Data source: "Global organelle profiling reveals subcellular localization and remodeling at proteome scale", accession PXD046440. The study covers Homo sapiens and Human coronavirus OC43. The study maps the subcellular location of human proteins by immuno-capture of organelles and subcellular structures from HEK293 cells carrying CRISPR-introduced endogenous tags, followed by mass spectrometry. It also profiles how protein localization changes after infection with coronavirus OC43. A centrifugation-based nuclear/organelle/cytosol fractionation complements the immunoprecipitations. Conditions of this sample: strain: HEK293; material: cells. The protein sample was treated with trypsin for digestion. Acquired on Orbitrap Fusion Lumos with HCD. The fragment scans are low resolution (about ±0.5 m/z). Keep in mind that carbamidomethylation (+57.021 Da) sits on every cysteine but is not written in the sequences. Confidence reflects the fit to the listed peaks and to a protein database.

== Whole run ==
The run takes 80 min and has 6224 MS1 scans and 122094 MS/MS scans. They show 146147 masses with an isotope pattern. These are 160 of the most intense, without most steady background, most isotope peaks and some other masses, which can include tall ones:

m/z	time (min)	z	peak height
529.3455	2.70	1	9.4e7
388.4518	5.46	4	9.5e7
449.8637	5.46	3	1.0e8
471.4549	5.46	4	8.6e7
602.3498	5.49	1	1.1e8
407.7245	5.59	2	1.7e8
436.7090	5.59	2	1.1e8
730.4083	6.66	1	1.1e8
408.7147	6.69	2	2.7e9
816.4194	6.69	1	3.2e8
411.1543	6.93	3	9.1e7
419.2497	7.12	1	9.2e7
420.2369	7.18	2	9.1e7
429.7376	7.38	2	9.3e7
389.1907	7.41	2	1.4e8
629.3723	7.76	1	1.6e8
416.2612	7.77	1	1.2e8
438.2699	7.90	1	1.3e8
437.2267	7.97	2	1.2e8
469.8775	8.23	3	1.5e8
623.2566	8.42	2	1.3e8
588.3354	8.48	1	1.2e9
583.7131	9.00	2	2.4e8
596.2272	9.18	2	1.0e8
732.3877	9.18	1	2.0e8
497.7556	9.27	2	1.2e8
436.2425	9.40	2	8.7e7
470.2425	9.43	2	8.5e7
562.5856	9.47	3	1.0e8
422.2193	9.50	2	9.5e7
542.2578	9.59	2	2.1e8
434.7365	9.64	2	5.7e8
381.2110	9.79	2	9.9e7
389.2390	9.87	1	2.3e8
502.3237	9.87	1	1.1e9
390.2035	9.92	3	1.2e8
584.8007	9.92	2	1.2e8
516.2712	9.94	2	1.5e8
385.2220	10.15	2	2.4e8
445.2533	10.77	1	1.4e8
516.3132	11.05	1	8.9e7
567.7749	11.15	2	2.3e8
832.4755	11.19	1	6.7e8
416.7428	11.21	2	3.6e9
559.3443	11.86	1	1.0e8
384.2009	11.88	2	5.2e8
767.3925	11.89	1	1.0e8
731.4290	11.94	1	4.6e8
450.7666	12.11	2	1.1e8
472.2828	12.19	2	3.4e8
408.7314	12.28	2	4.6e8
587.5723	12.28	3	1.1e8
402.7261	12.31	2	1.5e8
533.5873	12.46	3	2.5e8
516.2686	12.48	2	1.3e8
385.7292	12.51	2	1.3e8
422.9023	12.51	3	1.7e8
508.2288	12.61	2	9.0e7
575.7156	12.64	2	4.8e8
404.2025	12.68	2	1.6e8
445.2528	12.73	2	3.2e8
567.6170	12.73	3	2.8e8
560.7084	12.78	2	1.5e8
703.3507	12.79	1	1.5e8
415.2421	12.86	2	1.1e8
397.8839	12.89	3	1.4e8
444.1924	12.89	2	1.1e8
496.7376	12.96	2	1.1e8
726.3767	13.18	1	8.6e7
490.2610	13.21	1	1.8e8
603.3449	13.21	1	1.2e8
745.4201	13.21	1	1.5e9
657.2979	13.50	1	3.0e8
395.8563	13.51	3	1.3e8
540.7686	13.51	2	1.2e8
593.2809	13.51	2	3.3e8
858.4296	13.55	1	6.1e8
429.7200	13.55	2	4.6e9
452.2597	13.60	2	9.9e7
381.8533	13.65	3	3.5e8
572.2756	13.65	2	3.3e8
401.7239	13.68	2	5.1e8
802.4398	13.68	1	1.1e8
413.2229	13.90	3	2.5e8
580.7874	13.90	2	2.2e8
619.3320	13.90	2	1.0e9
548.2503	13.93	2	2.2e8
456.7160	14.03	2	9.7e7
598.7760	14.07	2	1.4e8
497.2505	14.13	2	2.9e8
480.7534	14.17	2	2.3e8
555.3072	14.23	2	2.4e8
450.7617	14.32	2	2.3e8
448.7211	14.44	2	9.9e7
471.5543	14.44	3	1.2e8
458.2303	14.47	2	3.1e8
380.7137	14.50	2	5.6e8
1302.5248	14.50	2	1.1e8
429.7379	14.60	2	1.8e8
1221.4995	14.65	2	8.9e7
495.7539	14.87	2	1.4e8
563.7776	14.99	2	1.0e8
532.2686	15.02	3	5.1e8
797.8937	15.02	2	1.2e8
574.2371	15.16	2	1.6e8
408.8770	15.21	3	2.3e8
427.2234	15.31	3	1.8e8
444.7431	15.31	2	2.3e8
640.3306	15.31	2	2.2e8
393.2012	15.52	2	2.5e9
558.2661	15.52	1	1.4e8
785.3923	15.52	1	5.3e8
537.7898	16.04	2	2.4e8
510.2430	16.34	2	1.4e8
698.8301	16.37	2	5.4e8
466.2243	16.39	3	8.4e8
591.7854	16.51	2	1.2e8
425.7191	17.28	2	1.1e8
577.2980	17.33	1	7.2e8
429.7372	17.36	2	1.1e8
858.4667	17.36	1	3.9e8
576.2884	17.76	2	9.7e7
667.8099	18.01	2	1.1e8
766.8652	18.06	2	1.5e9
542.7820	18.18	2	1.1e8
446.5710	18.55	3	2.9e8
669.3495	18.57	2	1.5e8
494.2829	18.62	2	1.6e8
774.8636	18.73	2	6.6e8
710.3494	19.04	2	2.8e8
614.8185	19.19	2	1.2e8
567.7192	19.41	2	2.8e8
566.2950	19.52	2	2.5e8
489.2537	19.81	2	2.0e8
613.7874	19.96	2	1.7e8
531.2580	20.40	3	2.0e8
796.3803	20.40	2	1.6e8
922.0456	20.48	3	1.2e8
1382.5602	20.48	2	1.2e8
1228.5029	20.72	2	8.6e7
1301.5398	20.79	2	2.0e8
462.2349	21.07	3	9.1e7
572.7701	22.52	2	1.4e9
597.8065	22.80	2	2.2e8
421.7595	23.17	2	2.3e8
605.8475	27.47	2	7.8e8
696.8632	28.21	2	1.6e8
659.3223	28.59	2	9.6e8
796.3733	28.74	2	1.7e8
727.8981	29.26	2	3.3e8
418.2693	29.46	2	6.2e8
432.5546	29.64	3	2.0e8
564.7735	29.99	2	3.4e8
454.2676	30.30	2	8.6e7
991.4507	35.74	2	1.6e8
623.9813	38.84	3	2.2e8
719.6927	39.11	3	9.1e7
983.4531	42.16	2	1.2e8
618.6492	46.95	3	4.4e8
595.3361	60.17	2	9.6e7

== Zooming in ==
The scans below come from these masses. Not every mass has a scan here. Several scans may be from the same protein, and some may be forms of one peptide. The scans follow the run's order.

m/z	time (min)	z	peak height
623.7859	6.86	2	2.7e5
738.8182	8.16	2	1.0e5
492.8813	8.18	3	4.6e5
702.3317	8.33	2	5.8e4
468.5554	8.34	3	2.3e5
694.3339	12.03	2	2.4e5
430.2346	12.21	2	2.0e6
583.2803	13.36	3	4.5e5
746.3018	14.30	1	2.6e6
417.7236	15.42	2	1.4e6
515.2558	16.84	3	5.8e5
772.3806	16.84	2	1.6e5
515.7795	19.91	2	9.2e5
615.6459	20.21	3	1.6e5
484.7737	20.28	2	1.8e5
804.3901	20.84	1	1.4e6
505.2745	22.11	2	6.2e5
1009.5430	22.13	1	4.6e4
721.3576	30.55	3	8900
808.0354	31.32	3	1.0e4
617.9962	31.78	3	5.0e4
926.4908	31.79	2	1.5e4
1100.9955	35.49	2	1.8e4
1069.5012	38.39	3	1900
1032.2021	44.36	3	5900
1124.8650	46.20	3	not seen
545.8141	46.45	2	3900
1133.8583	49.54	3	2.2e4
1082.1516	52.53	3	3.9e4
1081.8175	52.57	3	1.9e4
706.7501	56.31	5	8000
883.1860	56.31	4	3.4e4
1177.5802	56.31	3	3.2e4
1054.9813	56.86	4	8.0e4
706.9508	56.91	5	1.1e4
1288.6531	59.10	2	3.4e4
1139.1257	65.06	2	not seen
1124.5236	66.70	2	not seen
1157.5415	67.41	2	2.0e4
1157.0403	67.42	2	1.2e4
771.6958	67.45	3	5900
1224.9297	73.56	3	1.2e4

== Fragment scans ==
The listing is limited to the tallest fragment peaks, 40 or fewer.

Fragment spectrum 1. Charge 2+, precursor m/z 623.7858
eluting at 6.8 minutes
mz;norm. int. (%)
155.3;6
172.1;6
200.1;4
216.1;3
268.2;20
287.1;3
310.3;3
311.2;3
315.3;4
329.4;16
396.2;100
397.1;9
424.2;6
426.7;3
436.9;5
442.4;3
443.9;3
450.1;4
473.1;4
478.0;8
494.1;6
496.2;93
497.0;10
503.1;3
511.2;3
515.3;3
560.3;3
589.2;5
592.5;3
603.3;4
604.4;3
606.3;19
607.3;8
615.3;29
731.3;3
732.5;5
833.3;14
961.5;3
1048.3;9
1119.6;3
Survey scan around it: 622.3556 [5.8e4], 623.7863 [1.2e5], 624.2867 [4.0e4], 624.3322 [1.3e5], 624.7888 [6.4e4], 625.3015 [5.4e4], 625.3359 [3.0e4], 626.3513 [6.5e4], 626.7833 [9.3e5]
Explained peaks: y_3 (329.4), a_2 (172.1), b_7 (732.5), b_2 (200.1), y_5 (515.3), b_3 (287.1), y_7 (731.3)
Candidate: QASQTESADGPR
Confidence in the match: confident

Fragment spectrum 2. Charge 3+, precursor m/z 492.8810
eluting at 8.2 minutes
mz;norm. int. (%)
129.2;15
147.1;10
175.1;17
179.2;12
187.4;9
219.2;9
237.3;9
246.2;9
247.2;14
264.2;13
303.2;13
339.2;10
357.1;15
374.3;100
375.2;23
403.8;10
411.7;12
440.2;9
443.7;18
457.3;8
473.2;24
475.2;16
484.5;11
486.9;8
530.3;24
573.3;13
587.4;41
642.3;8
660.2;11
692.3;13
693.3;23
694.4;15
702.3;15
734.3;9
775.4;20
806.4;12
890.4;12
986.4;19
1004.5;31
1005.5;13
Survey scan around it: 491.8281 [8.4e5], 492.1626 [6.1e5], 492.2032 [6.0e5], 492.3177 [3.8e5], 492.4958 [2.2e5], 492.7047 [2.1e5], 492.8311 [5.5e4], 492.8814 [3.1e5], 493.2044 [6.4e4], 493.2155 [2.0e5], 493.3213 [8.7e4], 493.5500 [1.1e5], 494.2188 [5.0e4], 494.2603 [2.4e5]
Explained peaks: y_3 (374.3), y_6 (587.4), b_10 (1004.5), y_5 (530.3), y_4 (473.2), y_3 M+1 (375.2), b_7 (775.4), b_10-H2O (986.4), y_9-H2O 2+ (443.7), y_1 (175.1), y_7 (702.3), b_10 M+1 (1005.5), y_2 (303.2), b_5 (573.3), b_8 (890.4), b_6 (660.2), y_4 2+ (237.3), precursor-H2O 3+ (486.9), b_6-H2O (642.3)
Candidate: GDRDESDDGGVAQR
Confidence in the match: confident

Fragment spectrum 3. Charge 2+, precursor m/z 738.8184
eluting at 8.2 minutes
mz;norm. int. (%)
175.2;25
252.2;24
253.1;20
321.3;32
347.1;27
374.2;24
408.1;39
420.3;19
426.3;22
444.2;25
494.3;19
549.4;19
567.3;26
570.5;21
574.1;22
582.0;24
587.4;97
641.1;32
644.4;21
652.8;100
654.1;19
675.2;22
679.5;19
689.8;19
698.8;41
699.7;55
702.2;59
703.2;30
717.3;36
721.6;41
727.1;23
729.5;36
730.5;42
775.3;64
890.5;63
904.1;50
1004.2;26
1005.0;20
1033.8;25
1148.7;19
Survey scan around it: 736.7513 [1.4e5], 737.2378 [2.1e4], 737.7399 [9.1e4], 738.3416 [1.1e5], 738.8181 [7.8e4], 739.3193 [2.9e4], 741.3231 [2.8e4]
Same neutral mass as scan 2, at another charge and at about the same time. Recurring here: that scan's b_7, b_8, b_10, y_1, y_3, y_6 and y_7.
Explained peaks: y_12 2+ (652.8), y_6 (587.4), b_7 (775.3), b_8 (890.5), y_7 (702.2), y_9 (904.1), precursor-H2O 2+ (729.5), y_7 M+1 (703.2), b_10 (1004.2), y_1 (175.2), b_4 (444.2), y_3 (374.2), b_4-H2O (426.3), b_10 M+1 (1005.0), y_11 (1148.7)
Candidate: GDRDESDDGGVAQR
Confidence in the match: confident

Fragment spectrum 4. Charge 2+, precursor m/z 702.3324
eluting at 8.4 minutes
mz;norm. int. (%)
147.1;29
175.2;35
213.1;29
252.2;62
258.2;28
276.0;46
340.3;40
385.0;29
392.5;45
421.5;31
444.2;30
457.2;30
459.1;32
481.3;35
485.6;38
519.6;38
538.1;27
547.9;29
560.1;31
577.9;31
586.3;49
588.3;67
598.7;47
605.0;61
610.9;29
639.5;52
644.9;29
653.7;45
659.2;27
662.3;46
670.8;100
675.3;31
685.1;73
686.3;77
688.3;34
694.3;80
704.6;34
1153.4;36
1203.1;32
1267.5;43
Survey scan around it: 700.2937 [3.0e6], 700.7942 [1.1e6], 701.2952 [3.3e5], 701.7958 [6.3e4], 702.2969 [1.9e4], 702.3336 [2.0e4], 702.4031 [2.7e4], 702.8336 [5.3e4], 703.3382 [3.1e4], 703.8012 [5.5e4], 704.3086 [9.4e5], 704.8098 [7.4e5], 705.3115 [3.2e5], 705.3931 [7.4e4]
Explained peaks: b_2 (252.2), b_5 (481.3), y_1 (147.1), y_2-NH3 (258.2)
Candidate: HNSAATAM(ox)VTEQK
Confidence in the match: probable

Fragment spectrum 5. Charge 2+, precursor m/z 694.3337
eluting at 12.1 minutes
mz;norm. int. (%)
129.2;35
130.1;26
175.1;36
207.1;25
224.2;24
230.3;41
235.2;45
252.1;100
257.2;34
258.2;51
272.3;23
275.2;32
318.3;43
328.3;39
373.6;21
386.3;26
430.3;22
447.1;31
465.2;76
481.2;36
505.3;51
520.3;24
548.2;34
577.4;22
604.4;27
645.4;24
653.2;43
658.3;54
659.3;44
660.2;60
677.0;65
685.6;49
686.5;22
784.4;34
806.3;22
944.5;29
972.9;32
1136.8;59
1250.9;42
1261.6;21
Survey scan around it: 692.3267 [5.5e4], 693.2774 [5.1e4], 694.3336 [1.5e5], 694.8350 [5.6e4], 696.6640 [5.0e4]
Explained peaks: b_2 (252.1), y_11 (1136.8), y_4 (505.3), precursor-H2O 2+ (685.6), b_7 (653.2), y_12 (1250.9), b_5 (481.2), y_1-H2O (129.2), y_2-H2O (257.2), b_8 (784.4), y_2 (275.2), y_5 (604.4), y_3-H2O (386.3), a_2 (224.2), y_7 (806.3)
Candidate: HNSAATAMVTEQK
Confidence in the match: confident

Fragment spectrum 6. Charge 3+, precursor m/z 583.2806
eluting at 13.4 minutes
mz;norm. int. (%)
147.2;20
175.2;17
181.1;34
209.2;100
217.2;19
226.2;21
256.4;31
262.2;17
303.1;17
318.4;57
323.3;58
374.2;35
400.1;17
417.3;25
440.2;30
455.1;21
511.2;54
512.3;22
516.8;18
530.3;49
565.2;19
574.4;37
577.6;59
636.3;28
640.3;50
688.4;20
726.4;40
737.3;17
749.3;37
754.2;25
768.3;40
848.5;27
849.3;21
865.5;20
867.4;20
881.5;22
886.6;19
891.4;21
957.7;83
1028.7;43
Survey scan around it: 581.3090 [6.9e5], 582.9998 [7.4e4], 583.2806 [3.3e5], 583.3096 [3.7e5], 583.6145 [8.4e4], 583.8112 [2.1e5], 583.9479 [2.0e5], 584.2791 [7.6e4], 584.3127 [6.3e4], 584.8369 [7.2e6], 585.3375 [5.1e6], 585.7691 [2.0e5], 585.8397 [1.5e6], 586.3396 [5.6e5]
Explained peaks: precursor-H2O 3+ (577.6), y_4 (511.2), y_5 (640.3), y_6 (768.3), y_3 (374.2), b_7 (754.2), y_4 M+1 (512.3), y_7 (881.5), y_11 3+ (455.1), b_8 (867.4), y_13 3+ (516.8), y_1 (175.2), b_5 2+ (262.2), y_2 (303.1)
Candidate: EAANHCALLQEHAQR
Confidence in the match: confident

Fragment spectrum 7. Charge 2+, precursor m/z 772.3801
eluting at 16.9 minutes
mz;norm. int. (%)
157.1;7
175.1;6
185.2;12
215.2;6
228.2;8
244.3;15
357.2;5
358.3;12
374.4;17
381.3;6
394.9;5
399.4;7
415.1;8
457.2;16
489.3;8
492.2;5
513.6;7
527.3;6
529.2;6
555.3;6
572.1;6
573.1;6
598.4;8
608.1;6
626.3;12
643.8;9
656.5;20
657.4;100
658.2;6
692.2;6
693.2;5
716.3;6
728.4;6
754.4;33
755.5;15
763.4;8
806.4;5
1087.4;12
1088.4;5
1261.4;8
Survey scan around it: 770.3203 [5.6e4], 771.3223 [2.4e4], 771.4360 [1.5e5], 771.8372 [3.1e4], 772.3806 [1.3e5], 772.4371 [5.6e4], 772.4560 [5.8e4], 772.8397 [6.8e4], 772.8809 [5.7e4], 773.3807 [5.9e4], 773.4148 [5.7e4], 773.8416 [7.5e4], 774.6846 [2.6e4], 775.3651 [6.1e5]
Explained peaks: b_4 (457.2), y_10 (1087.4), precursor-H2O 2+ (763.4), b_2 (228.2), y_7 (806.4), y_10 M+1 (1088.4), y_7-H2O 2+ (394.9)
Candidate: LNTQGSHLGSCIEK
Confidence in the match: probable

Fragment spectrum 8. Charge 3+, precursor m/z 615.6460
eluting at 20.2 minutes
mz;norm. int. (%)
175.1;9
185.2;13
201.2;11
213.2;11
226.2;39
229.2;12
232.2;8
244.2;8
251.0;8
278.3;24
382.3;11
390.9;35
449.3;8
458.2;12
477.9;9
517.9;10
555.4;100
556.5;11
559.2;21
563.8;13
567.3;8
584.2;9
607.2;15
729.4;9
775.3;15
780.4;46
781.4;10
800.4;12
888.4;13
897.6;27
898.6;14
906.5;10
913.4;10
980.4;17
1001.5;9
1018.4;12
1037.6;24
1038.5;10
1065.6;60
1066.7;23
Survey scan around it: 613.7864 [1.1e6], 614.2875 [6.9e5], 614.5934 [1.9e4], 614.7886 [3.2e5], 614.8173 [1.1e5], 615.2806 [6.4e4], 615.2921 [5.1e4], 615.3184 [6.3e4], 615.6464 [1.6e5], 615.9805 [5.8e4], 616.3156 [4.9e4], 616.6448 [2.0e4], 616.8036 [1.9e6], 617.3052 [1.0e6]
Explained peaks: y_5 (555.4), b_10 (1065.6), y_7 (780.4), y_7 2+ (390.9), b_8 (897.6), y_5 2+ (278.3), b_10 M+1 (1066.7), b_8 M+1 (898.6), y_4 (458.2), y_5 M+1 (556.5), b_2 (201.2), y_7 M+1 (781.4), y_1 (175.1), b_8 2+ (449.3), y_2 (232.2), b_5-NH3 (567.3)
Candidate: AENLRPSEPAPQPPEGR
Confidence in the match: confident

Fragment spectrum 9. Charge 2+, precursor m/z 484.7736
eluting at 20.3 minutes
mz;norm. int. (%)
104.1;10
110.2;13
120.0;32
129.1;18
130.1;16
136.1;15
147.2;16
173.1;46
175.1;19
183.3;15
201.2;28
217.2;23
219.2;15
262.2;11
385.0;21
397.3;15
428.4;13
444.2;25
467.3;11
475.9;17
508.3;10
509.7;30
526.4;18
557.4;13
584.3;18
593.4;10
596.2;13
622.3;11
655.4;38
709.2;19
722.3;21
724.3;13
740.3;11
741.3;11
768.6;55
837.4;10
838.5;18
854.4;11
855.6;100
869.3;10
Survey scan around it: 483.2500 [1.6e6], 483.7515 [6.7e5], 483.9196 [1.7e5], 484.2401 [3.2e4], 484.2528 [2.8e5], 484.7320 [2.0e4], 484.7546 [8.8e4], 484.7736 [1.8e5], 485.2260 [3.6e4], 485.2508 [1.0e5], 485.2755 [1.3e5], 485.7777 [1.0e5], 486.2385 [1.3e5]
Explained peaks: y_7 (855.6), y_6 (768.6), a_2 (173.1), y_5 (655.4), b_2 (201.2), y_6 2+ (385.0), y_1-H2O (129.1), y_4 (526.4), y_7-NH3 (838.5), precursor-H2O 2+ (475.9), y_1 (147.2), y_3 (397.3), b_2-H2O (183.3), y_7 2+ (428.4), Imm-H (110.2)
Candidate: LSLEEHIK
Confidence in the match: confident

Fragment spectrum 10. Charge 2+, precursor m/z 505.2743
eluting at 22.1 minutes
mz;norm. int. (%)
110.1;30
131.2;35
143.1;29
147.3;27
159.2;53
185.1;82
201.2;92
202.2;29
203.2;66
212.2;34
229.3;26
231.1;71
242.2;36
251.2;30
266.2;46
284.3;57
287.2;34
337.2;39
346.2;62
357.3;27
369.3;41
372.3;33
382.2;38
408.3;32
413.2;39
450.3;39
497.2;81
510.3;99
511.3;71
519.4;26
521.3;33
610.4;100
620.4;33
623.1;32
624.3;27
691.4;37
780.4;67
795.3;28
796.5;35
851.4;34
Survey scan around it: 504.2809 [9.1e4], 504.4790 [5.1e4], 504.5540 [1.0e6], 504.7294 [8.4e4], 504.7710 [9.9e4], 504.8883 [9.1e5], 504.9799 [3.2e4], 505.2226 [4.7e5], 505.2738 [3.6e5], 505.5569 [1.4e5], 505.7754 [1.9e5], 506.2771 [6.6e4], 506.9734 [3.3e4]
Explained peaks: y_7 (610.4), y_6 (497.2), y_9 (780.4), b_2 (159.2), y_4 (369.3), b_5-H2O (382.2), a_2 (131.2), b_4 (287.2), y_10 (851.4), Imm-H (110.1), y_2-H2O (143.1)
Candidate: ASAGLLGAHAAA
Confidence in the match: confident

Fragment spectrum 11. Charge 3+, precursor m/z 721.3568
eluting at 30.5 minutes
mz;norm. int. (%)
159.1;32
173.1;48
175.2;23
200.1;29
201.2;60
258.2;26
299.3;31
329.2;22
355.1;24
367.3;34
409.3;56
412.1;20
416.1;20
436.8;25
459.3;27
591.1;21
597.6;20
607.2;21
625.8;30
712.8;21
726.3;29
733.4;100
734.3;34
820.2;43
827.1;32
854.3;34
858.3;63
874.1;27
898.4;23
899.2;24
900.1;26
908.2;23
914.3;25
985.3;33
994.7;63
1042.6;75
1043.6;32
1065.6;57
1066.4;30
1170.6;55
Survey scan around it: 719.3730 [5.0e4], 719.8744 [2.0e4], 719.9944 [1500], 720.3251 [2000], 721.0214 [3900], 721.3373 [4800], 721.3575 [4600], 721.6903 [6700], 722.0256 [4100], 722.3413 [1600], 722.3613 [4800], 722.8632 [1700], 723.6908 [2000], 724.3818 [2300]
Explained peaks: y_6 (733.4), y_9 or b_22 2+ (994.7), y_10 (1065.6), y_3 (409.3), y_7 (820.2), b_10 (854.3), y_6 M+1 (734.3), y_6 2+ (367.3), y_10 M+1 (1066.4), y_18 2+ (874.1), y_1 (175.2), b_4 (329.2), b_5 (416.1)
Candidate: GSPSSGGNPLSGVASSSPNLPHR
Confidence in the match: probable

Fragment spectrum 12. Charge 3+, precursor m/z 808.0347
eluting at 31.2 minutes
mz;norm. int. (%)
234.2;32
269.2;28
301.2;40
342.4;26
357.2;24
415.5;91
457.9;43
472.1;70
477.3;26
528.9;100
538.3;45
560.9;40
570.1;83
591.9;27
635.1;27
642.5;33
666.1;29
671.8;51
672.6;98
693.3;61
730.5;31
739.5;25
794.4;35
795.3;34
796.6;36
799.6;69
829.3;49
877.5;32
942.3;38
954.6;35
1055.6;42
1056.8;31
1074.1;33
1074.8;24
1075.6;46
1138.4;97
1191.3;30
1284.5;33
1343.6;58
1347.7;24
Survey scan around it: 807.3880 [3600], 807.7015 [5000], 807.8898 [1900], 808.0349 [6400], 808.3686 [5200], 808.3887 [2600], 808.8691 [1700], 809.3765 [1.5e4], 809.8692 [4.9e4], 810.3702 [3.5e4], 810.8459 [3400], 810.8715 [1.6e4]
Explained peaks: y_11 (1138.4), b_6 2+ (415.5), y_11 2+ (570.1), b_7 2+ (472.1), b_6 (829.3), b_8 (1055.6), b_2 (301.2), b_7 (942.3), y_9 (954.6), y_8 (794.4), b_10 2+ (642.5), b_8 M+1 (1056.8), b_5 (666.1), y_3-NH3 (342.4)
Candidate: YHEVHYILLDPSCSGSGM(ox)PSR with an M+1 precursor
Confidence in the match: probable

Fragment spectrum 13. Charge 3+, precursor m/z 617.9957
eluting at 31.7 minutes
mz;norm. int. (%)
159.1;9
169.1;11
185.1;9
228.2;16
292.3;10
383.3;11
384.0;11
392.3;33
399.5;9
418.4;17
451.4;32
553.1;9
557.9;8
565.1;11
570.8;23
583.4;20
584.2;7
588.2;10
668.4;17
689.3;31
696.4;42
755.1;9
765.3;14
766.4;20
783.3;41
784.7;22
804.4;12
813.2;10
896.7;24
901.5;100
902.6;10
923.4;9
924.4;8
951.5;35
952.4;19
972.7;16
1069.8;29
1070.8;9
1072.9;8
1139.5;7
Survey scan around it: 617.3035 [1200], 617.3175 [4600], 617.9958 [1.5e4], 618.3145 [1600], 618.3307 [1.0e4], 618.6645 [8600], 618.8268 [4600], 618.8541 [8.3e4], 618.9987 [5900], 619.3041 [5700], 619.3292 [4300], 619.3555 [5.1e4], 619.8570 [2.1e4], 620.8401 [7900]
Explained peaks: y_9 (901.5), b_6 (696.4), b_7 (783.3), b_9 (951.5), b_7 2+ (392.3), y_9 2+ (451.4), y_7 (689.3), y_11 (1069.8), b_5 (583.4), b_7-NH3 (766.4), b_9 M+1 (952.4), a_6 (668.4), y_4 (418.4), y_10 (972.7), b_7-H2O (765.3), y_8 (804.4), b_5 2+ (292.3), y_6 (588.2), y_9 M+1 (902.6), b_3 (399.5), y_11 M+1 (1070.8), b_5 M+1 (584.2), y_12-NH3 (1139.5)
Candidate: RELPSLSPAPDTGLSPSK
Confidence in the match: confident

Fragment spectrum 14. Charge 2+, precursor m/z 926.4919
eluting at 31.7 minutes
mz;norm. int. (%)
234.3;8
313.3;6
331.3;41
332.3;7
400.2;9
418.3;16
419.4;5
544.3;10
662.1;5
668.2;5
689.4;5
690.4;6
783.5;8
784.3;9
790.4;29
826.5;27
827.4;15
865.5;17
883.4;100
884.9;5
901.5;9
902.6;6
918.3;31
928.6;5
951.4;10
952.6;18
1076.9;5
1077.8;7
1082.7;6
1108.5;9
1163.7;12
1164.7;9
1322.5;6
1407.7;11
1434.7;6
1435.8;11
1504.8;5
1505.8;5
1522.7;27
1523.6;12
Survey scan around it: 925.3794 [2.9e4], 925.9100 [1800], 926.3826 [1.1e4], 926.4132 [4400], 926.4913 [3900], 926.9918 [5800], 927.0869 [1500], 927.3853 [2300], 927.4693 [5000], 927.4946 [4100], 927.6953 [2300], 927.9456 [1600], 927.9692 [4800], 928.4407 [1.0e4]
The same neutral mass as scan 13, in a different charge state and at about the same time. Shared peaks include scan 13's b_7, b_9, y_4, y_7 and y_9.
Explained peaks: y_3 (331.3), y_4 (418.3), b_11 (1163.7), y_15-H2O (1435.8), b_9 (951.4), b_11 M+1 (1164.7), y_9 (901.5), y_4-H2O (400.2), y_16 2+ (784.3), y_2 (234.3), b_7 (783.5), b_14 (1434.7), y_9 M+1 (902.6), y_3-H2O (313.3), b_15-NH3 M+1 (1505.8), y_4 M+1 (419.4), b_15-NH3 (1504.8), y_7 (689.4)
Candidate: RELPSLSPAPDTGLSPSK
Confidence in the match: probable

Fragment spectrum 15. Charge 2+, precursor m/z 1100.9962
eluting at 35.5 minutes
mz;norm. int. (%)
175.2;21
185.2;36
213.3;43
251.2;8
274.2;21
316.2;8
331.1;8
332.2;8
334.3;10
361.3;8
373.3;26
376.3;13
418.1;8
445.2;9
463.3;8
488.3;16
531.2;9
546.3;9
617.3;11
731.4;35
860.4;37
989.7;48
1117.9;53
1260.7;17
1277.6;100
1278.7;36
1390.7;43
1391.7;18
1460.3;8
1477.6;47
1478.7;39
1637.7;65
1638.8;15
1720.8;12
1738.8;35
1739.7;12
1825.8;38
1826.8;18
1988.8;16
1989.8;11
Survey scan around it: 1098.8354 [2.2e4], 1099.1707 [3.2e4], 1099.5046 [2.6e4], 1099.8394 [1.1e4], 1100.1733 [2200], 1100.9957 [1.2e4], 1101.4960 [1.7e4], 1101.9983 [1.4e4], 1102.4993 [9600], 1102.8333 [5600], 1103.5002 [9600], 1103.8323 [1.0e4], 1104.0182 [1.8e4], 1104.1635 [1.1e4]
Explained peaks: y_10 (1277.6), y_13 (1637.7), y_12 (1477.6), y_11 (1390.7), b_2 (213.3), y_12 M+1 (1478.7), y_15 (1825.8), y_7 (860.4), a_2 (185.2), y_10 M+1 (1278.7), y_14 (1738.8), y_6 (731.4), y_3 (373.3), y_2 (274.2), y_1 (175.2), y_11 M+1 (1391.7), y_15 M+1 (1826.8), y_16 (1988.8), y_4 (488.3), y_13 M+1 (1638.8), b_3 (376.3), y_14-H2O (1720.8), y_14 M+1 (1739.7), y_5 (617.3), y_16 M+1 (1989.8), b_5-H2O (546.3), b_4-H2O (445.2), b_4 (463.3)
Candidate: LVYSTCSLCQEENEDVVR
Confidence in the match: confident

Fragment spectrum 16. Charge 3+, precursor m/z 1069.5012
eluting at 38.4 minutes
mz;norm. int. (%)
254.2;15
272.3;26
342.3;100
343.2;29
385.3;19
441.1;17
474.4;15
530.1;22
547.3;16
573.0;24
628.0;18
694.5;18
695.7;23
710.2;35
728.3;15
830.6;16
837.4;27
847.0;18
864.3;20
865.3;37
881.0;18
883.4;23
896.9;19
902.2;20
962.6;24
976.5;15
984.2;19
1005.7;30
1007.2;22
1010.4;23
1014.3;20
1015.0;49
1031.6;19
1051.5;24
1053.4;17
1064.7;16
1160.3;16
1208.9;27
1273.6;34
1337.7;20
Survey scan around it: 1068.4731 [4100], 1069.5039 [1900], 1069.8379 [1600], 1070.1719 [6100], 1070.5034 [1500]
Explained peaks: y_3-H2O (342.3), y_19 2+ (1015.0), y_12 (1273.6), b_3 (272.3), y_11 2+ or y_16 3+ (573.0), b_8-NH3 (883.4), b_4-H2O (385.3), b_3-H2O (254.2)
Candidate: VATMLQQQYDPQSQAEDQ(deam)SPDSGDLLGRK
Confidence in the match: unlikely
Alternative assignments: VATMLQQQYDPQ(deam)SQAEDQSPDSGDLLGRK (unlikely); VATMLQQQYDPQSQ(deam)AEDQSPDSGDLLGRK (unlikely)

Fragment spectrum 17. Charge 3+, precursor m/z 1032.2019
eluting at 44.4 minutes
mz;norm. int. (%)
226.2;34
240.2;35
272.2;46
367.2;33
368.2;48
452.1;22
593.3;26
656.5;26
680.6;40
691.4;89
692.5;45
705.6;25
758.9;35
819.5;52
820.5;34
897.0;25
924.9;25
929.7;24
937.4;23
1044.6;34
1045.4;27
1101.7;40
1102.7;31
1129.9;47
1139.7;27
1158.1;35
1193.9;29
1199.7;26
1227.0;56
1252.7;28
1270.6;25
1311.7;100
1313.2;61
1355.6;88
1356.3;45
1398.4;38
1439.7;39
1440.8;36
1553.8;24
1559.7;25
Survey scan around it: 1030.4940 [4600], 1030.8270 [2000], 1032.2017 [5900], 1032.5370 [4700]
Explained peaks: y_12 (1311.7), y_6 (691.4), y_23 2+ (1355.6), y_7 (819.5), b_3-NH3 (368.2), y_19 2+ (1129.9), y_2 (272.2), y_6 M+1 (692.5), y_10 (1101.7), y_9 (1044.6), y_7 M+1 (820.5), b_3-H2O (367.2), y_10 M+1 (1102.7), y_20 2+ or b_20-H2O 2+ (1193.9), b_5-NH3 (593.3), y_12 2+ (656.5), y_14 (1553.8)
Candidate: QQQPQVQYYQHLLQ(deam)PIGPQQPPPQPR
Confidence in the match: likely
Alternative assignments: QQQPQVQYYQ(deam)HLLQPIGPQQPPPQPR (unlikely); QQQPQVQYYQHLLQPIGPQQPPPQPR with an M+1 precursor (unlikely)

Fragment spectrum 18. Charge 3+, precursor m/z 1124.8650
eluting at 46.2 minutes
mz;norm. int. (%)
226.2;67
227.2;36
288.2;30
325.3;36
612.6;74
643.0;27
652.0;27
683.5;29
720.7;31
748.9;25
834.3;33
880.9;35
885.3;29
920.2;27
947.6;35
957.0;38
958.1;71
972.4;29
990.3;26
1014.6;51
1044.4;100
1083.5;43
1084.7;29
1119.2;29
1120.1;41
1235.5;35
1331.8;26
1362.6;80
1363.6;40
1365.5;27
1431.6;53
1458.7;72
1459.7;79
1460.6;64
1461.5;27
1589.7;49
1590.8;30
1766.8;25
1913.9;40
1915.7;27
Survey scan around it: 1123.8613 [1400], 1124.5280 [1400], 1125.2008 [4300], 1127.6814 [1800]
Explained peaks: y_11 (1362.6), b_12 (1459.7), b_12 M+1 (1460.6), b_8 (1014.6), y_13 (1589.7), b_9-H2O (1083.5), y_16 (1913.9), b_16-H2O 2+ (947.6), y_2 (288.2), y_13 M+1 (1590.8), b_7 (885.3), b_9-H2O M+1 (1084.7), y_8-H2O (972.4), b_11 (1331.8), y_8 (990.3), b_15-NH3 (1766.8)
Candidate: ERNLVSWESQ(deam)TQPQVQVQDEEITEDDLR
Confidence in the match: unlikely
Alternative assignments: ERNLVSWESQTQPQVQVQDEEITEDDLR with an M+1 precursor (unlikely); ERNLVSWESQTQ(deam)PQVQVQDEEITEDDLR (unlikely); ERNLVSWESQTQPQVQ(deam)VQDEEITEDDLR (unlikely)

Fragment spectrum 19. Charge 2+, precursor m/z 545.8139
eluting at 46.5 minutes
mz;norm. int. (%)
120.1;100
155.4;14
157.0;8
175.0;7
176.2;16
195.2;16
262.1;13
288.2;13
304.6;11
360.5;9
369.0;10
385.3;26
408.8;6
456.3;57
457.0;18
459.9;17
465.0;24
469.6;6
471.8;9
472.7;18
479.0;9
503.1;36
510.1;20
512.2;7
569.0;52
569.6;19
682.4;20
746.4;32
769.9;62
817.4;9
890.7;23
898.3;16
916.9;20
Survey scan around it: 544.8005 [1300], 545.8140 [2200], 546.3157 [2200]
Explained peaks: Imm-F (120.1), y_7 (769.9), y_4 (456.3), y_3 (385.3), y_6 (682.4), y_5 (569.6), y_2 (288.2), b_2-H2O or y_1-H2O (157.0)
Candidate: SSFSLLAPIR
Confidence in the match: confident

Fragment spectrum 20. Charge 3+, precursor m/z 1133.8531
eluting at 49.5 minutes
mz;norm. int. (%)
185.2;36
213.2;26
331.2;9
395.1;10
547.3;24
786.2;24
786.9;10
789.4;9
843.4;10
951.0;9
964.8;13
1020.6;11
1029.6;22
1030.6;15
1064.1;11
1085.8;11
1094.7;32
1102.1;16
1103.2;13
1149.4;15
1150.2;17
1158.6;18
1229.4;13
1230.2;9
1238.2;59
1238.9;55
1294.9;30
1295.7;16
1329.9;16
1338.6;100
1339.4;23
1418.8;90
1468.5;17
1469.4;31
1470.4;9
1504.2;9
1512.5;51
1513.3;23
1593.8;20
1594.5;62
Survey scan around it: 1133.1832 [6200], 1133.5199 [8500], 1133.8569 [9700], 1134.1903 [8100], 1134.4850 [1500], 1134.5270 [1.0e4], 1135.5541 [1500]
Explained peaks: y_23 2+ (1338.6), y_24 2+ (1418.8), y_27 2+ (1594.5), y_21 2+ (1238.2), y_26 2+ (1512.5), a_2 (185.2), y_25 2+ (1469.4), y_22 2+ (1294.9), b_2 (213.2), y_14 2+ (786.2), y_5 (547.3), y_18 2+ (1029.6), y_20 2+ (1158.6), b_19 2+ (1150.2), y_23-H2O 2+ (1329.9), b_16 2+ or y_17 2+ (964.8), y_18-H2O 2+ (1020.6), y_7 2+ (395.1), y_15 2+ (843.4), y_6 2+ (331.2), y_7 (789.4)
Candidate: LVYSTCSLCQ(deam)EENEDVVRDALQQNPGAFR
Confidence in the match: likely
Alternative assignments: LVYSTCSLCQEEN(deam)EDVVRDALQQNPGAFR (unlikely)
These differ only in where the modification sits.

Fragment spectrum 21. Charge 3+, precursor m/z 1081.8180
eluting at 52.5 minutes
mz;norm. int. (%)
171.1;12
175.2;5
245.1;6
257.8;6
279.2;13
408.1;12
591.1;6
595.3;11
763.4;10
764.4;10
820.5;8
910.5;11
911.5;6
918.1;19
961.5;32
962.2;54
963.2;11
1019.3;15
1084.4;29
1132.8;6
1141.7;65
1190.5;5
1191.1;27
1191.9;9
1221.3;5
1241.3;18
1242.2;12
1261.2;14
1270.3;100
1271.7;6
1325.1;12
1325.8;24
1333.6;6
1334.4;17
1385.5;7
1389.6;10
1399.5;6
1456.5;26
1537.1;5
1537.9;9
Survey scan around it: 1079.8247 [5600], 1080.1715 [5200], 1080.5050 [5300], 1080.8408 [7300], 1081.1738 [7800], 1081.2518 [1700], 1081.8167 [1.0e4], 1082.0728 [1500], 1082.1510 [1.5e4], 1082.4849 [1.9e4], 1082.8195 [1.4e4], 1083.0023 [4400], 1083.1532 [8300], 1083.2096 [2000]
Explained peaks: y_15 2+ (961.5), y_14 2+ (918.1), y_20 2+ (1241.3), y_16 2+ or y_25-H2O 3+ (1019.3), b_2 (171.1), y_4 (595.3), y_6 (910.5), y_23-NH3 2+ or y_23-H2O 2+ (1389.6), b_7 (763.4), y_22 2+ (1333.6), y_6 M+1 (911.5), y_25 2+ (1537.1), y_1 (175.2)
Candidate: AVYDEQGTVDEDSPVLTQDRDWEAYWR
Confidence in the match: probable

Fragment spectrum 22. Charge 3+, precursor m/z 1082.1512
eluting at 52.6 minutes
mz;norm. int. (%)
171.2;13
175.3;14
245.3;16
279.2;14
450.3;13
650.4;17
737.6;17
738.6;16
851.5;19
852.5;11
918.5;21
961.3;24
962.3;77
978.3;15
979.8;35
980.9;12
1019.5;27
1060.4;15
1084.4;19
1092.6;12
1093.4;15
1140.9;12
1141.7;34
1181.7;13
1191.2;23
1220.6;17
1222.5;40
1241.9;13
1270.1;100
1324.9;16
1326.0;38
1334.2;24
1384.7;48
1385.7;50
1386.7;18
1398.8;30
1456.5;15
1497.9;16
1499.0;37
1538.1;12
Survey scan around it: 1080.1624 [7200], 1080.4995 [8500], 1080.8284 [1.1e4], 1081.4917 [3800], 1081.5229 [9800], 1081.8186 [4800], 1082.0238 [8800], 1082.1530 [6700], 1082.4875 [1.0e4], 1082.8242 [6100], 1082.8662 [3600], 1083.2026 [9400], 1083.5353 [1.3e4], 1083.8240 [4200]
Relative to scan 21, the neutral mass is about 1.00 Da heavier. The peaks in common include that scan's b_2, y_1 and y_14 2+.
Explained peaks: y_21 2+ (1270.1), y_15 2+ (962.3), b_23 2+ (1326.0), y_18 2+ (1141.7), y_23 2+ (1398.8), y_16 2+ (1019.5), y_22 2+ (1334.2), y_19 2+ (1191.2), y_14 2+ (918.5), y_17 2+ (1084.4), y_24 2+ (1456.5), b_10-H2O (1060.4), y_1 (175.3), b_2 (171.2), y_20 2+ (1241.9), y_8 (1181.7), y_25 2+ (1538.1)
Candidate: AVYDEQGTVDEDSPVLTQ(deam)DRDWEAYWR
Confidence in the match: probable

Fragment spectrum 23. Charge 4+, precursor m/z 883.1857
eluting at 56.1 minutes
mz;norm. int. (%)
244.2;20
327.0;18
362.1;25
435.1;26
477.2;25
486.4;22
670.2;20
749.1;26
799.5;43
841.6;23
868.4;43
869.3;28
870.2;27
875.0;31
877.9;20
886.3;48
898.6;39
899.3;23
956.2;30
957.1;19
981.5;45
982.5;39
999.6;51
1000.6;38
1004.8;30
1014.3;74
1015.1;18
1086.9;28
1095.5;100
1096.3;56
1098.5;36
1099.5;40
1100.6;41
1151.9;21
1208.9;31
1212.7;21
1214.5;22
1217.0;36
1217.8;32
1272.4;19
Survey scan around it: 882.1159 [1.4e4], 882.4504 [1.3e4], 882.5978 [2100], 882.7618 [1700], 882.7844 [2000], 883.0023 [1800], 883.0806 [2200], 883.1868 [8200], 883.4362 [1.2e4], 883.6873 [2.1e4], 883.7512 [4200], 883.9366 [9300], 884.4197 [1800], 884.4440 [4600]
Explained peaks: y_19 2+ (1095.5), b_9 (999.6), b_8 (886.3), b_9-H2O or y_26-H2O 3+ (981.5), b_7 (799.5), y_9 (1099.5), y_16 2+ (898.6), b_9 M+1 (1000.6), b_10 (1098.5), y_21 2+ (1217.0), y_17 2+ (956.2), y_3 (362.1), y_8 2+ (477.2), y_15 2+ (841.6), y_10 (1212.7), b_6 (670.2), y_2-NH3 (244.2)
Candidate: FAHTNVESLVNEYDDNGEGIILFRPSHLTNK
Confidence in the match: probable

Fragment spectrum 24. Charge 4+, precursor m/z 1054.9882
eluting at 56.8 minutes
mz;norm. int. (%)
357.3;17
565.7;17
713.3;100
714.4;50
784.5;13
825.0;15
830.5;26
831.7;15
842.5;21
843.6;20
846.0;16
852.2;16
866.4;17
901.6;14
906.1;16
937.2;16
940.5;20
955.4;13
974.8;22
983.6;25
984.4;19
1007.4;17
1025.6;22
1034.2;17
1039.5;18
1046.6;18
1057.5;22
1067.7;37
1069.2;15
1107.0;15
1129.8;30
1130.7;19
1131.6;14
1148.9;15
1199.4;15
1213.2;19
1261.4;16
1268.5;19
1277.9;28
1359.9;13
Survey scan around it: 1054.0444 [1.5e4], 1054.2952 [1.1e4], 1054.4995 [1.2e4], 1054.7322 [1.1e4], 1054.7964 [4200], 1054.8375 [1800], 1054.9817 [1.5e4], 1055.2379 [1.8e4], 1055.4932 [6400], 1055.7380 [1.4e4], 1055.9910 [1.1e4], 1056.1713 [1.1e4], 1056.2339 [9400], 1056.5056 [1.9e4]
Explained peaks: y_6 (713.3), y_6 M+1 (714.4), b_19 2+ (1067.7), b_17 2+ (983.6), y_7 (842.5), b_21 2+ (1213.2), y_9-NH3 (1039.5), b_15 2+ (866.4), y_6 2+ (357.3), b_20 2+ (1148.9), y_8 (955.4)
Candidate: ETM(ox)NPHDIVQDAIHNFSPAYQQYTQQSTLEPGPTWR with an M+1 precursor
Confidence in the match: unlikely
Alternative assignments: ETM(ox)NPHDIVQDAIHNFSPAYQQ(deam)YTQQSTLEPGPTWR (unlikely); ETM(ox)NPHDIVQDAIHNFSPAYQQYTQ(deam)QSTLEPGPTWR (unlikely); ETM(ox)NPHDIVQDAIHNFSPAYQ(deam)QYTQQSTLEPGPTWR (unlikely)

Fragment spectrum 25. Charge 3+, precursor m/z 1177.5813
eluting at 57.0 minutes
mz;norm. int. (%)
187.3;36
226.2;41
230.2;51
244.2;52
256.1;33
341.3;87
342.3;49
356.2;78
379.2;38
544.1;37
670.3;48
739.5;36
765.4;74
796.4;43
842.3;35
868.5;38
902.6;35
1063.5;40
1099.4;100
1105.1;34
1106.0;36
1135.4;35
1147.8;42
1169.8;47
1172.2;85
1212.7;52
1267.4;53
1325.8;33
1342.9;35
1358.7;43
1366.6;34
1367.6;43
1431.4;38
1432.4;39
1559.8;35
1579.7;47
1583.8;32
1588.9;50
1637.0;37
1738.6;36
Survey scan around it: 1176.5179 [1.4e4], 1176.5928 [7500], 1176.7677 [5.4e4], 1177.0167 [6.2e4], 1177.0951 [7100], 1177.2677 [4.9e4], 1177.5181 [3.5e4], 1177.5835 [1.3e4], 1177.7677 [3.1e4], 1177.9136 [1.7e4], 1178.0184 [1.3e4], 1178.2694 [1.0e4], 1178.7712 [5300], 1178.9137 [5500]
Explained peaks: y_9 (1099.4), b_3 (356.2), y_10 (1212.7), b_6 (670.3), y_7 (796.4), y_25 2+ (1431.4), y_29 3+ (1105.1), y_24 2+ (1366.6), y_11 (1325.8)
Candidate: FAHTNVESLVNEYDDN(deam)GEGIILFRPSHLTNK
Confidence in the match: unlikely
Alternative assignments: FAHTNVESLVN(deam)EYDDNGEGIILFRPSHLTNK (unlikely); FAHTNVESLVNEYDDNGEGIILFRPSHLTNK with an M+1 precursor (unlikely)

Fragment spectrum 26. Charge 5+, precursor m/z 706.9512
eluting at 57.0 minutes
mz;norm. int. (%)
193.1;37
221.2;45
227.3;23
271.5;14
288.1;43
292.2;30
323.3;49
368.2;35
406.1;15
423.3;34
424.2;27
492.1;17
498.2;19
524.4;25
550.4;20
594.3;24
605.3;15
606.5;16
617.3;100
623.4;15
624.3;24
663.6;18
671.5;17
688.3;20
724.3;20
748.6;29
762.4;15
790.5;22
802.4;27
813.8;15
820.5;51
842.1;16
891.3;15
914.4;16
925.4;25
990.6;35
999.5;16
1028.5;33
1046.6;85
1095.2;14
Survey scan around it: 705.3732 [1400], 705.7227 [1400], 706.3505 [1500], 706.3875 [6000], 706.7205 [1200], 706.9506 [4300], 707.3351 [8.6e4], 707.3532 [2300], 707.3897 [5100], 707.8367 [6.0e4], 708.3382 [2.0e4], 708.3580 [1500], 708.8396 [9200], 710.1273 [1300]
Explained peaks: b_19 2+ (1046.6), y_13 2+ (748.6), y_5-H2O (594.3), y_11 2+ (663.6), b_12 2+ (671.5), b_9 (999.5), y_19 2+ (1095.2)
Candidate: FAHTNVESLVNEYDDNGEGIILFRPSHLTNK with an M+1 precursor
Confidence in the match: unlikely
Alternative assignments: FAHTNVESLVNEYDDN(deam)GEGIILFRPSHLTNK (unlikely); FAHTNVESLVN(deam)EYDDNGEGIILFRPSHLTNK (unlikely)

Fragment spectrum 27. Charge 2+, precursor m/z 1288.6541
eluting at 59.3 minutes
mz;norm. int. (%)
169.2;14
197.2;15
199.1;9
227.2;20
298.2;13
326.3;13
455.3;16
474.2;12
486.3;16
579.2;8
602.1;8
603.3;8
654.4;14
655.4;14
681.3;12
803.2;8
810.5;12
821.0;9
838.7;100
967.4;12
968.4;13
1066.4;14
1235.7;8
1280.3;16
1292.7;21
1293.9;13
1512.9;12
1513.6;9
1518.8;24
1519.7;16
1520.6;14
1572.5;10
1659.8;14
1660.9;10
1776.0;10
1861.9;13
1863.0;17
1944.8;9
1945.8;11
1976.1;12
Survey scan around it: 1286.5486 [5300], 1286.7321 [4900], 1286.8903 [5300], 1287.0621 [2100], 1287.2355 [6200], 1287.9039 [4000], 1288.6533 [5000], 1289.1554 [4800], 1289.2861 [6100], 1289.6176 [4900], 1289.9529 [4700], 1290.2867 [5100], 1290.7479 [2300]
Explained peaks: none made
Candidate: unidentified

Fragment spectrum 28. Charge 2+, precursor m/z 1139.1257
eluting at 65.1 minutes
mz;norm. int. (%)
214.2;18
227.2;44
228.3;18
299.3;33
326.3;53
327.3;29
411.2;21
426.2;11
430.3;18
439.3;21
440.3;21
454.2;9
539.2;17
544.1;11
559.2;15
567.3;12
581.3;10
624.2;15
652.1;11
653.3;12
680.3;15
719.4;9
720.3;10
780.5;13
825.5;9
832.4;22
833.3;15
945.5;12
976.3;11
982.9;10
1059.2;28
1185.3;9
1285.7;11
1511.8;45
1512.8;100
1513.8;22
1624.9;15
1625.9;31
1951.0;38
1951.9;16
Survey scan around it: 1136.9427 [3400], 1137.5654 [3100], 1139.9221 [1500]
Explained peaks: y_13 (1512.8), y_17 (1951.0), a_4 (299.3), y_14 (1625.9), y_13 M+1 (1513.8), y_7 (832.4), y_4 (430.3), b_3 (214.2), y_17 M+1 (1951.9), y_7 M+1 (833.3), y_5 (559.2), y_8 (945.5), y_17 2+ (976.3), b_7 (652.1), y_6 (719.4)
Candidate: VGGIPEVLPEN(deam)LIILCEPSVK
Confidence in the match: possible

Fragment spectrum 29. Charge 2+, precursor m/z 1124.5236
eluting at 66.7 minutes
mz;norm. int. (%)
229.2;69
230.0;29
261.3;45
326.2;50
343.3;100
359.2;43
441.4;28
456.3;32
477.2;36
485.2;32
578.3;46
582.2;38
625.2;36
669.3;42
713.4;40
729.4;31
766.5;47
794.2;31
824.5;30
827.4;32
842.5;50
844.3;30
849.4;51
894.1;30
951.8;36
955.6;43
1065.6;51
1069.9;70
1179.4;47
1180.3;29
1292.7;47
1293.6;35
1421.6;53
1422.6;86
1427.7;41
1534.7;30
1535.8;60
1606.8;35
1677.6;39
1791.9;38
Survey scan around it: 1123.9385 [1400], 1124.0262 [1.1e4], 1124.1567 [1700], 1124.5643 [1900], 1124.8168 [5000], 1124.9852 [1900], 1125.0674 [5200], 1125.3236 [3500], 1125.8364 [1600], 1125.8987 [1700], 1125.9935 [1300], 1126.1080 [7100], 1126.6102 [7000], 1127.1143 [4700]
Explained peaks: b_3 (343.3), y_12 (1422.6), b_2 (229.2), y_13 (1535.8), y_9 (1065.6), b_3-NH3 (326.2), y_5 (578.3), y_2 (261.3), b_9 (955.6), b_7 (713.4), y_4 (477.2), y_14 (1606.8), b_4 (456.3)
Candidate: NNNIDAAIEN(deam)IENMLTSENK
Confidence in the match: possible
Alternative assignments: NNNIDAAIENIENMLTSENK with an M+1 precursor (unlikely); NNNIDAAIENIEN(deam)MLTSENK (unlikely)

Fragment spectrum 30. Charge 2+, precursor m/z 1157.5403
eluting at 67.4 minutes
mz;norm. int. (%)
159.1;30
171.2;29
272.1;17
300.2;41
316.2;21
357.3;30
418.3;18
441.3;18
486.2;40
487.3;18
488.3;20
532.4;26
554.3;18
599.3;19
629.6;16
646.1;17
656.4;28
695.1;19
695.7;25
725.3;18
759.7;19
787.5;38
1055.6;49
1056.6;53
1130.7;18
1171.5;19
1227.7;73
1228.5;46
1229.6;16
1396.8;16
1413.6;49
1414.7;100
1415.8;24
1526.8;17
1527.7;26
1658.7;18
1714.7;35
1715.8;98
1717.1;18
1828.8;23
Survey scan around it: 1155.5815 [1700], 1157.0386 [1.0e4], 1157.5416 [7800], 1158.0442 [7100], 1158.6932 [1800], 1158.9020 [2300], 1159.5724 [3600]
Explained peaks: none made
Candidate: none found

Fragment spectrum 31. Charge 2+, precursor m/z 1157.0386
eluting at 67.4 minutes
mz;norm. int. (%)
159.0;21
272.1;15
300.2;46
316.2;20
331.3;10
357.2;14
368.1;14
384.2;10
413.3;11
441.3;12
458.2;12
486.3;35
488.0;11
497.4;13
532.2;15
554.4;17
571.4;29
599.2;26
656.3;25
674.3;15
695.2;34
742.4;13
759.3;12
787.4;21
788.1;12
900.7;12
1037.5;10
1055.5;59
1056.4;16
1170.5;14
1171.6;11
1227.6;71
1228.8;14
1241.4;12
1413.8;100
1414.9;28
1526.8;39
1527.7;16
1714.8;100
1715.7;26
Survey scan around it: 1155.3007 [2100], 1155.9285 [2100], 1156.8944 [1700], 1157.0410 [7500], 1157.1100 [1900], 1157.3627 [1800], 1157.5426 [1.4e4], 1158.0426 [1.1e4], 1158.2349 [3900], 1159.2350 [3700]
Explained peaks: y_16 (1714.8), y_13 (1413.8), y_12 (1227.6), y_10 (1055.5), b_3 (300.2), y_14 (1526.8), b_4 (486.3), y_6 (695.2), a_5 (571.4), y_13 M+1 (1414.9), y_16 M+1 (1715.7), b_5 (599.2), b_6 (656.3), b_7 (787.4), Imm-W (159.0), y_10 M+1 (1056.4), y_14 M+1 (1527.7), y_5 (532.2), a_3 (272.1), y_11 (1170.5), a_4 (458.2), b_8 (900.7), y_11 M+1 (1171.6), y_10-H2O (1037.5), y_3 (331.3)
Candidate: GLEWLGMIWGDGSTDYNSALK
Confidence in the match: probable

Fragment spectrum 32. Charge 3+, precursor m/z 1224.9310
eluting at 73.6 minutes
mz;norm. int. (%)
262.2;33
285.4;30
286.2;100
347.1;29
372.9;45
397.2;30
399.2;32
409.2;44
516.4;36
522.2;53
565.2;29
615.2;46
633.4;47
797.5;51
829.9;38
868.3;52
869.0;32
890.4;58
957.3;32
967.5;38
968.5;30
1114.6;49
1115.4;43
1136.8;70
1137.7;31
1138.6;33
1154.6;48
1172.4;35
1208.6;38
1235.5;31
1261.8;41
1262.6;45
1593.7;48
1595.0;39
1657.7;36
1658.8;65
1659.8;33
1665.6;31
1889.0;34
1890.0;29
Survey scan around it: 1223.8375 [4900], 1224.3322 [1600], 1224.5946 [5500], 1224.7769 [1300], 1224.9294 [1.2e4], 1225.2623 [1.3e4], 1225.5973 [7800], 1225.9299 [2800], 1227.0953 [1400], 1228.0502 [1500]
Explained peaks: b_3 (286.2), b_10 (1136.8), b_8 (890.4), y_4 (522.2), y_7 (868.3), y_6 (797.5), y_9 (1114.6), y_27 2+ (1593.7), b_6 (633.4), y_3 (409.2), y_9 M+1 (1115.4), y_10 (1261.8), y_8 (967.5), y_14 (1657.7), y_16 (1889.0), y_2 (262.2), b_4 (399.2), b_10 M+1 (1137.7), y_8 M+1 (968.5), y_16 M+1 (1890.0)
Candidate: DGLISFQEFVAFESVLCAPDALFM(ox)VAFQLFDK with an M+2 precursor
Confidence in the match: probable

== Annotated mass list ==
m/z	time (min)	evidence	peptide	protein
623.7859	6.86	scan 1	QASQTESADGPR	SZT2
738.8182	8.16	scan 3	GDRDESDDGGVAQR	CEP170B
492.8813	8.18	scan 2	GDRDESDDGGVAQR	CEP170B
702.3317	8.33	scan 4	HNSAATAM(ox)VTEQK	GARRE1
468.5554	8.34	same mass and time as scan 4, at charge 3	HNSAATAM(ox)VTEQK	GARRE1
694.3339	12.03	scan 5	HNSAATAMVTEQK	GARRE1
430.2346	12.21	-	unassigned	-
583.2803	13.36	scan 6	EAANHCALLQEHAQR	SZT2
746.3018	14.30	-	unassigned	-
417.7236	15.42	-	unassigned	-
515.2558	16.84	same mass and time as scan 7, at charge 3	LNTQGSHLGSCIEK	SH3BP5L
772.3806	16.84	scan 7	LNTQGSHLGSCIEK	SH3BP5L
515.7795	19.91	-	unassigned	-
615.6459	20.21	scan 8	AENLRPSEPAPQPPEGR	INPP5E
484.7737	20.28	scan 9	LSLEEHIK	CCSER1
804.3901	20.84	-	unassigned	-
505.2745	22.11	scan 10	ASAGLLGAHAAA	C4A (or a close relative)
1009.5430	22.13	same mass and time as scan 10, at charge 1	ASAGLLGAHAAA	C4A (or a close relative)
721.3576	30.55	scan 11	GSPSSGGNPLSGVASSSPNLPHR	INPP5E
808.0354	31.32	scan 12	YHEVHYILLDPSCSGSGM(ox)PSR with an M+1 precursor	NSUN5
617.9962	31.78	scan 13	RELPSLSPAPDTGLSPSK	PI4KB
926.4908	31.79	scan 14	RELPSLSPAPDTGLSPSK	PI4KB
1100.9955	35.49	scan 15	LVYSTCSLCQEENEDVVR	NSUN5
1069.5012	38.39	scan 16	VATMLQQQYDPQSQAEDQ(deam)SPDSGDLLGRK (only a guess)	SZT2, if the peptide is right
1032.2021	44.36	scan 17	QQQPQVQYYQHLLQ(deam)PIGPQQPPPQPR (modification uncertain)	GARRE1
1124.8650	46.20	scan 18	ERNLVSWESQ(deam)TQPQVQVQDEEITEDDLR (only a guess)	STX7, if the peptide is right
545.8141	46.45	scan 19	SSFSLLAPIR	INPP5E
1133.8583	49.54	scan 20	LVYSTCSLCQ(deam)EENEDVVRDALQQNPGAFR (site uncertain)	NSUN5
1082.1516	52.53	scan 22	AVYDEQGTVDEDSPVLTQ(deam)DRDWEAYWR	DNAJC9
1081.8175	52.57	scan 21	AVYDEQGTVDEDSPVLTQDRDWEAYWR	DNAJC9
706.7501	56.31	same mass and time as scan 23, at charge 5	FAHTNVESLVNEYDDNGEGIILFRPSHLTNK	PDIA3
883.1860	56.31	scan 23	FAHTNVESLVNEYDDNGEGIILFRPSHLTNK	PDIA3
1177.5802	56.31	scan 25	FAHTNVESLVNEYDDN(deam)GEGIILFRPSHLTNK (only a guess)	PDIA3, if the peptide is right
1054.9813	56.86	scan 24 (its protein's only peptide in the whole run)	ETM(ox)NPHDIVQDAIHNFSPAYQQYTQQSTLEPGPTWR with an M+1 precursor (only a guess)	TMEM184B, if the peptide is right (rests on one peptide)
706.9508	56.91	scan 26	FAHTNVESLVNEYDDNGEGIILFRPSHLTNK with an M+1 precursor (only a guess)	PDIA3, if the peptide is right
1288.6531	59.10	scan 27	unassigned	-
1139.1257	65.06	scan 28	VGGIPEVLPEN(deam)LIILCEPSVK (only a guess)	PIGA, if the peptide is right
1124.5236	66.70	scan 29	NNNIDAAIEN(deam)IENMLTSENK (modification uncertain)	LRPPRC
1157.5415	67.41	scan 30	unassigned	-
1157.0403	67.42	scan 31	GLEWLGMIWGDGSTDYNSALK	-
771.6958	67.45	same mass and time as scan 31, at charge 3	GLEWLGMIWGDGSTDYNSALK	-
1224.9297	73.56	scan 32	DGLISFQEFVAFESVLCAPDALFM(ox)VAFQLFDK with an M+2 precursor	SLC25A13

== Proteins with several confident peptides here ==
- Scans 1 and 6: 2 peptides of KICSTOR complex protein SZT2 (SZT2, Q5T011). These scans cover residues 1223-1234 and 1288-1302 of its 3432 residues. Scan 16 may belong here too.
- Scans 4, 5 and 17: 2 peptides of Granule associated Rac and RHOG effector protein 1 (GARRE1, O15063). These scans cover residues 671-683 and 726-751 of its 1070 residues.
- Scans 8, 11 and 19: 3 peptides of Phosphatidylinositol polyphosphate 5-phosphatase type IV (INPP5E, Q9NRR6). These scans cover residues 5-21, 152-174 and 255-264 of its 644 residues.
- Scans 12, 15 and 20: 3 peptides of 28S rRNA (cytosine-C(5))-methyltransferase (NSUN5, Q96P11). These scans cover residues 296-316 and 354-382 of its 429 residues.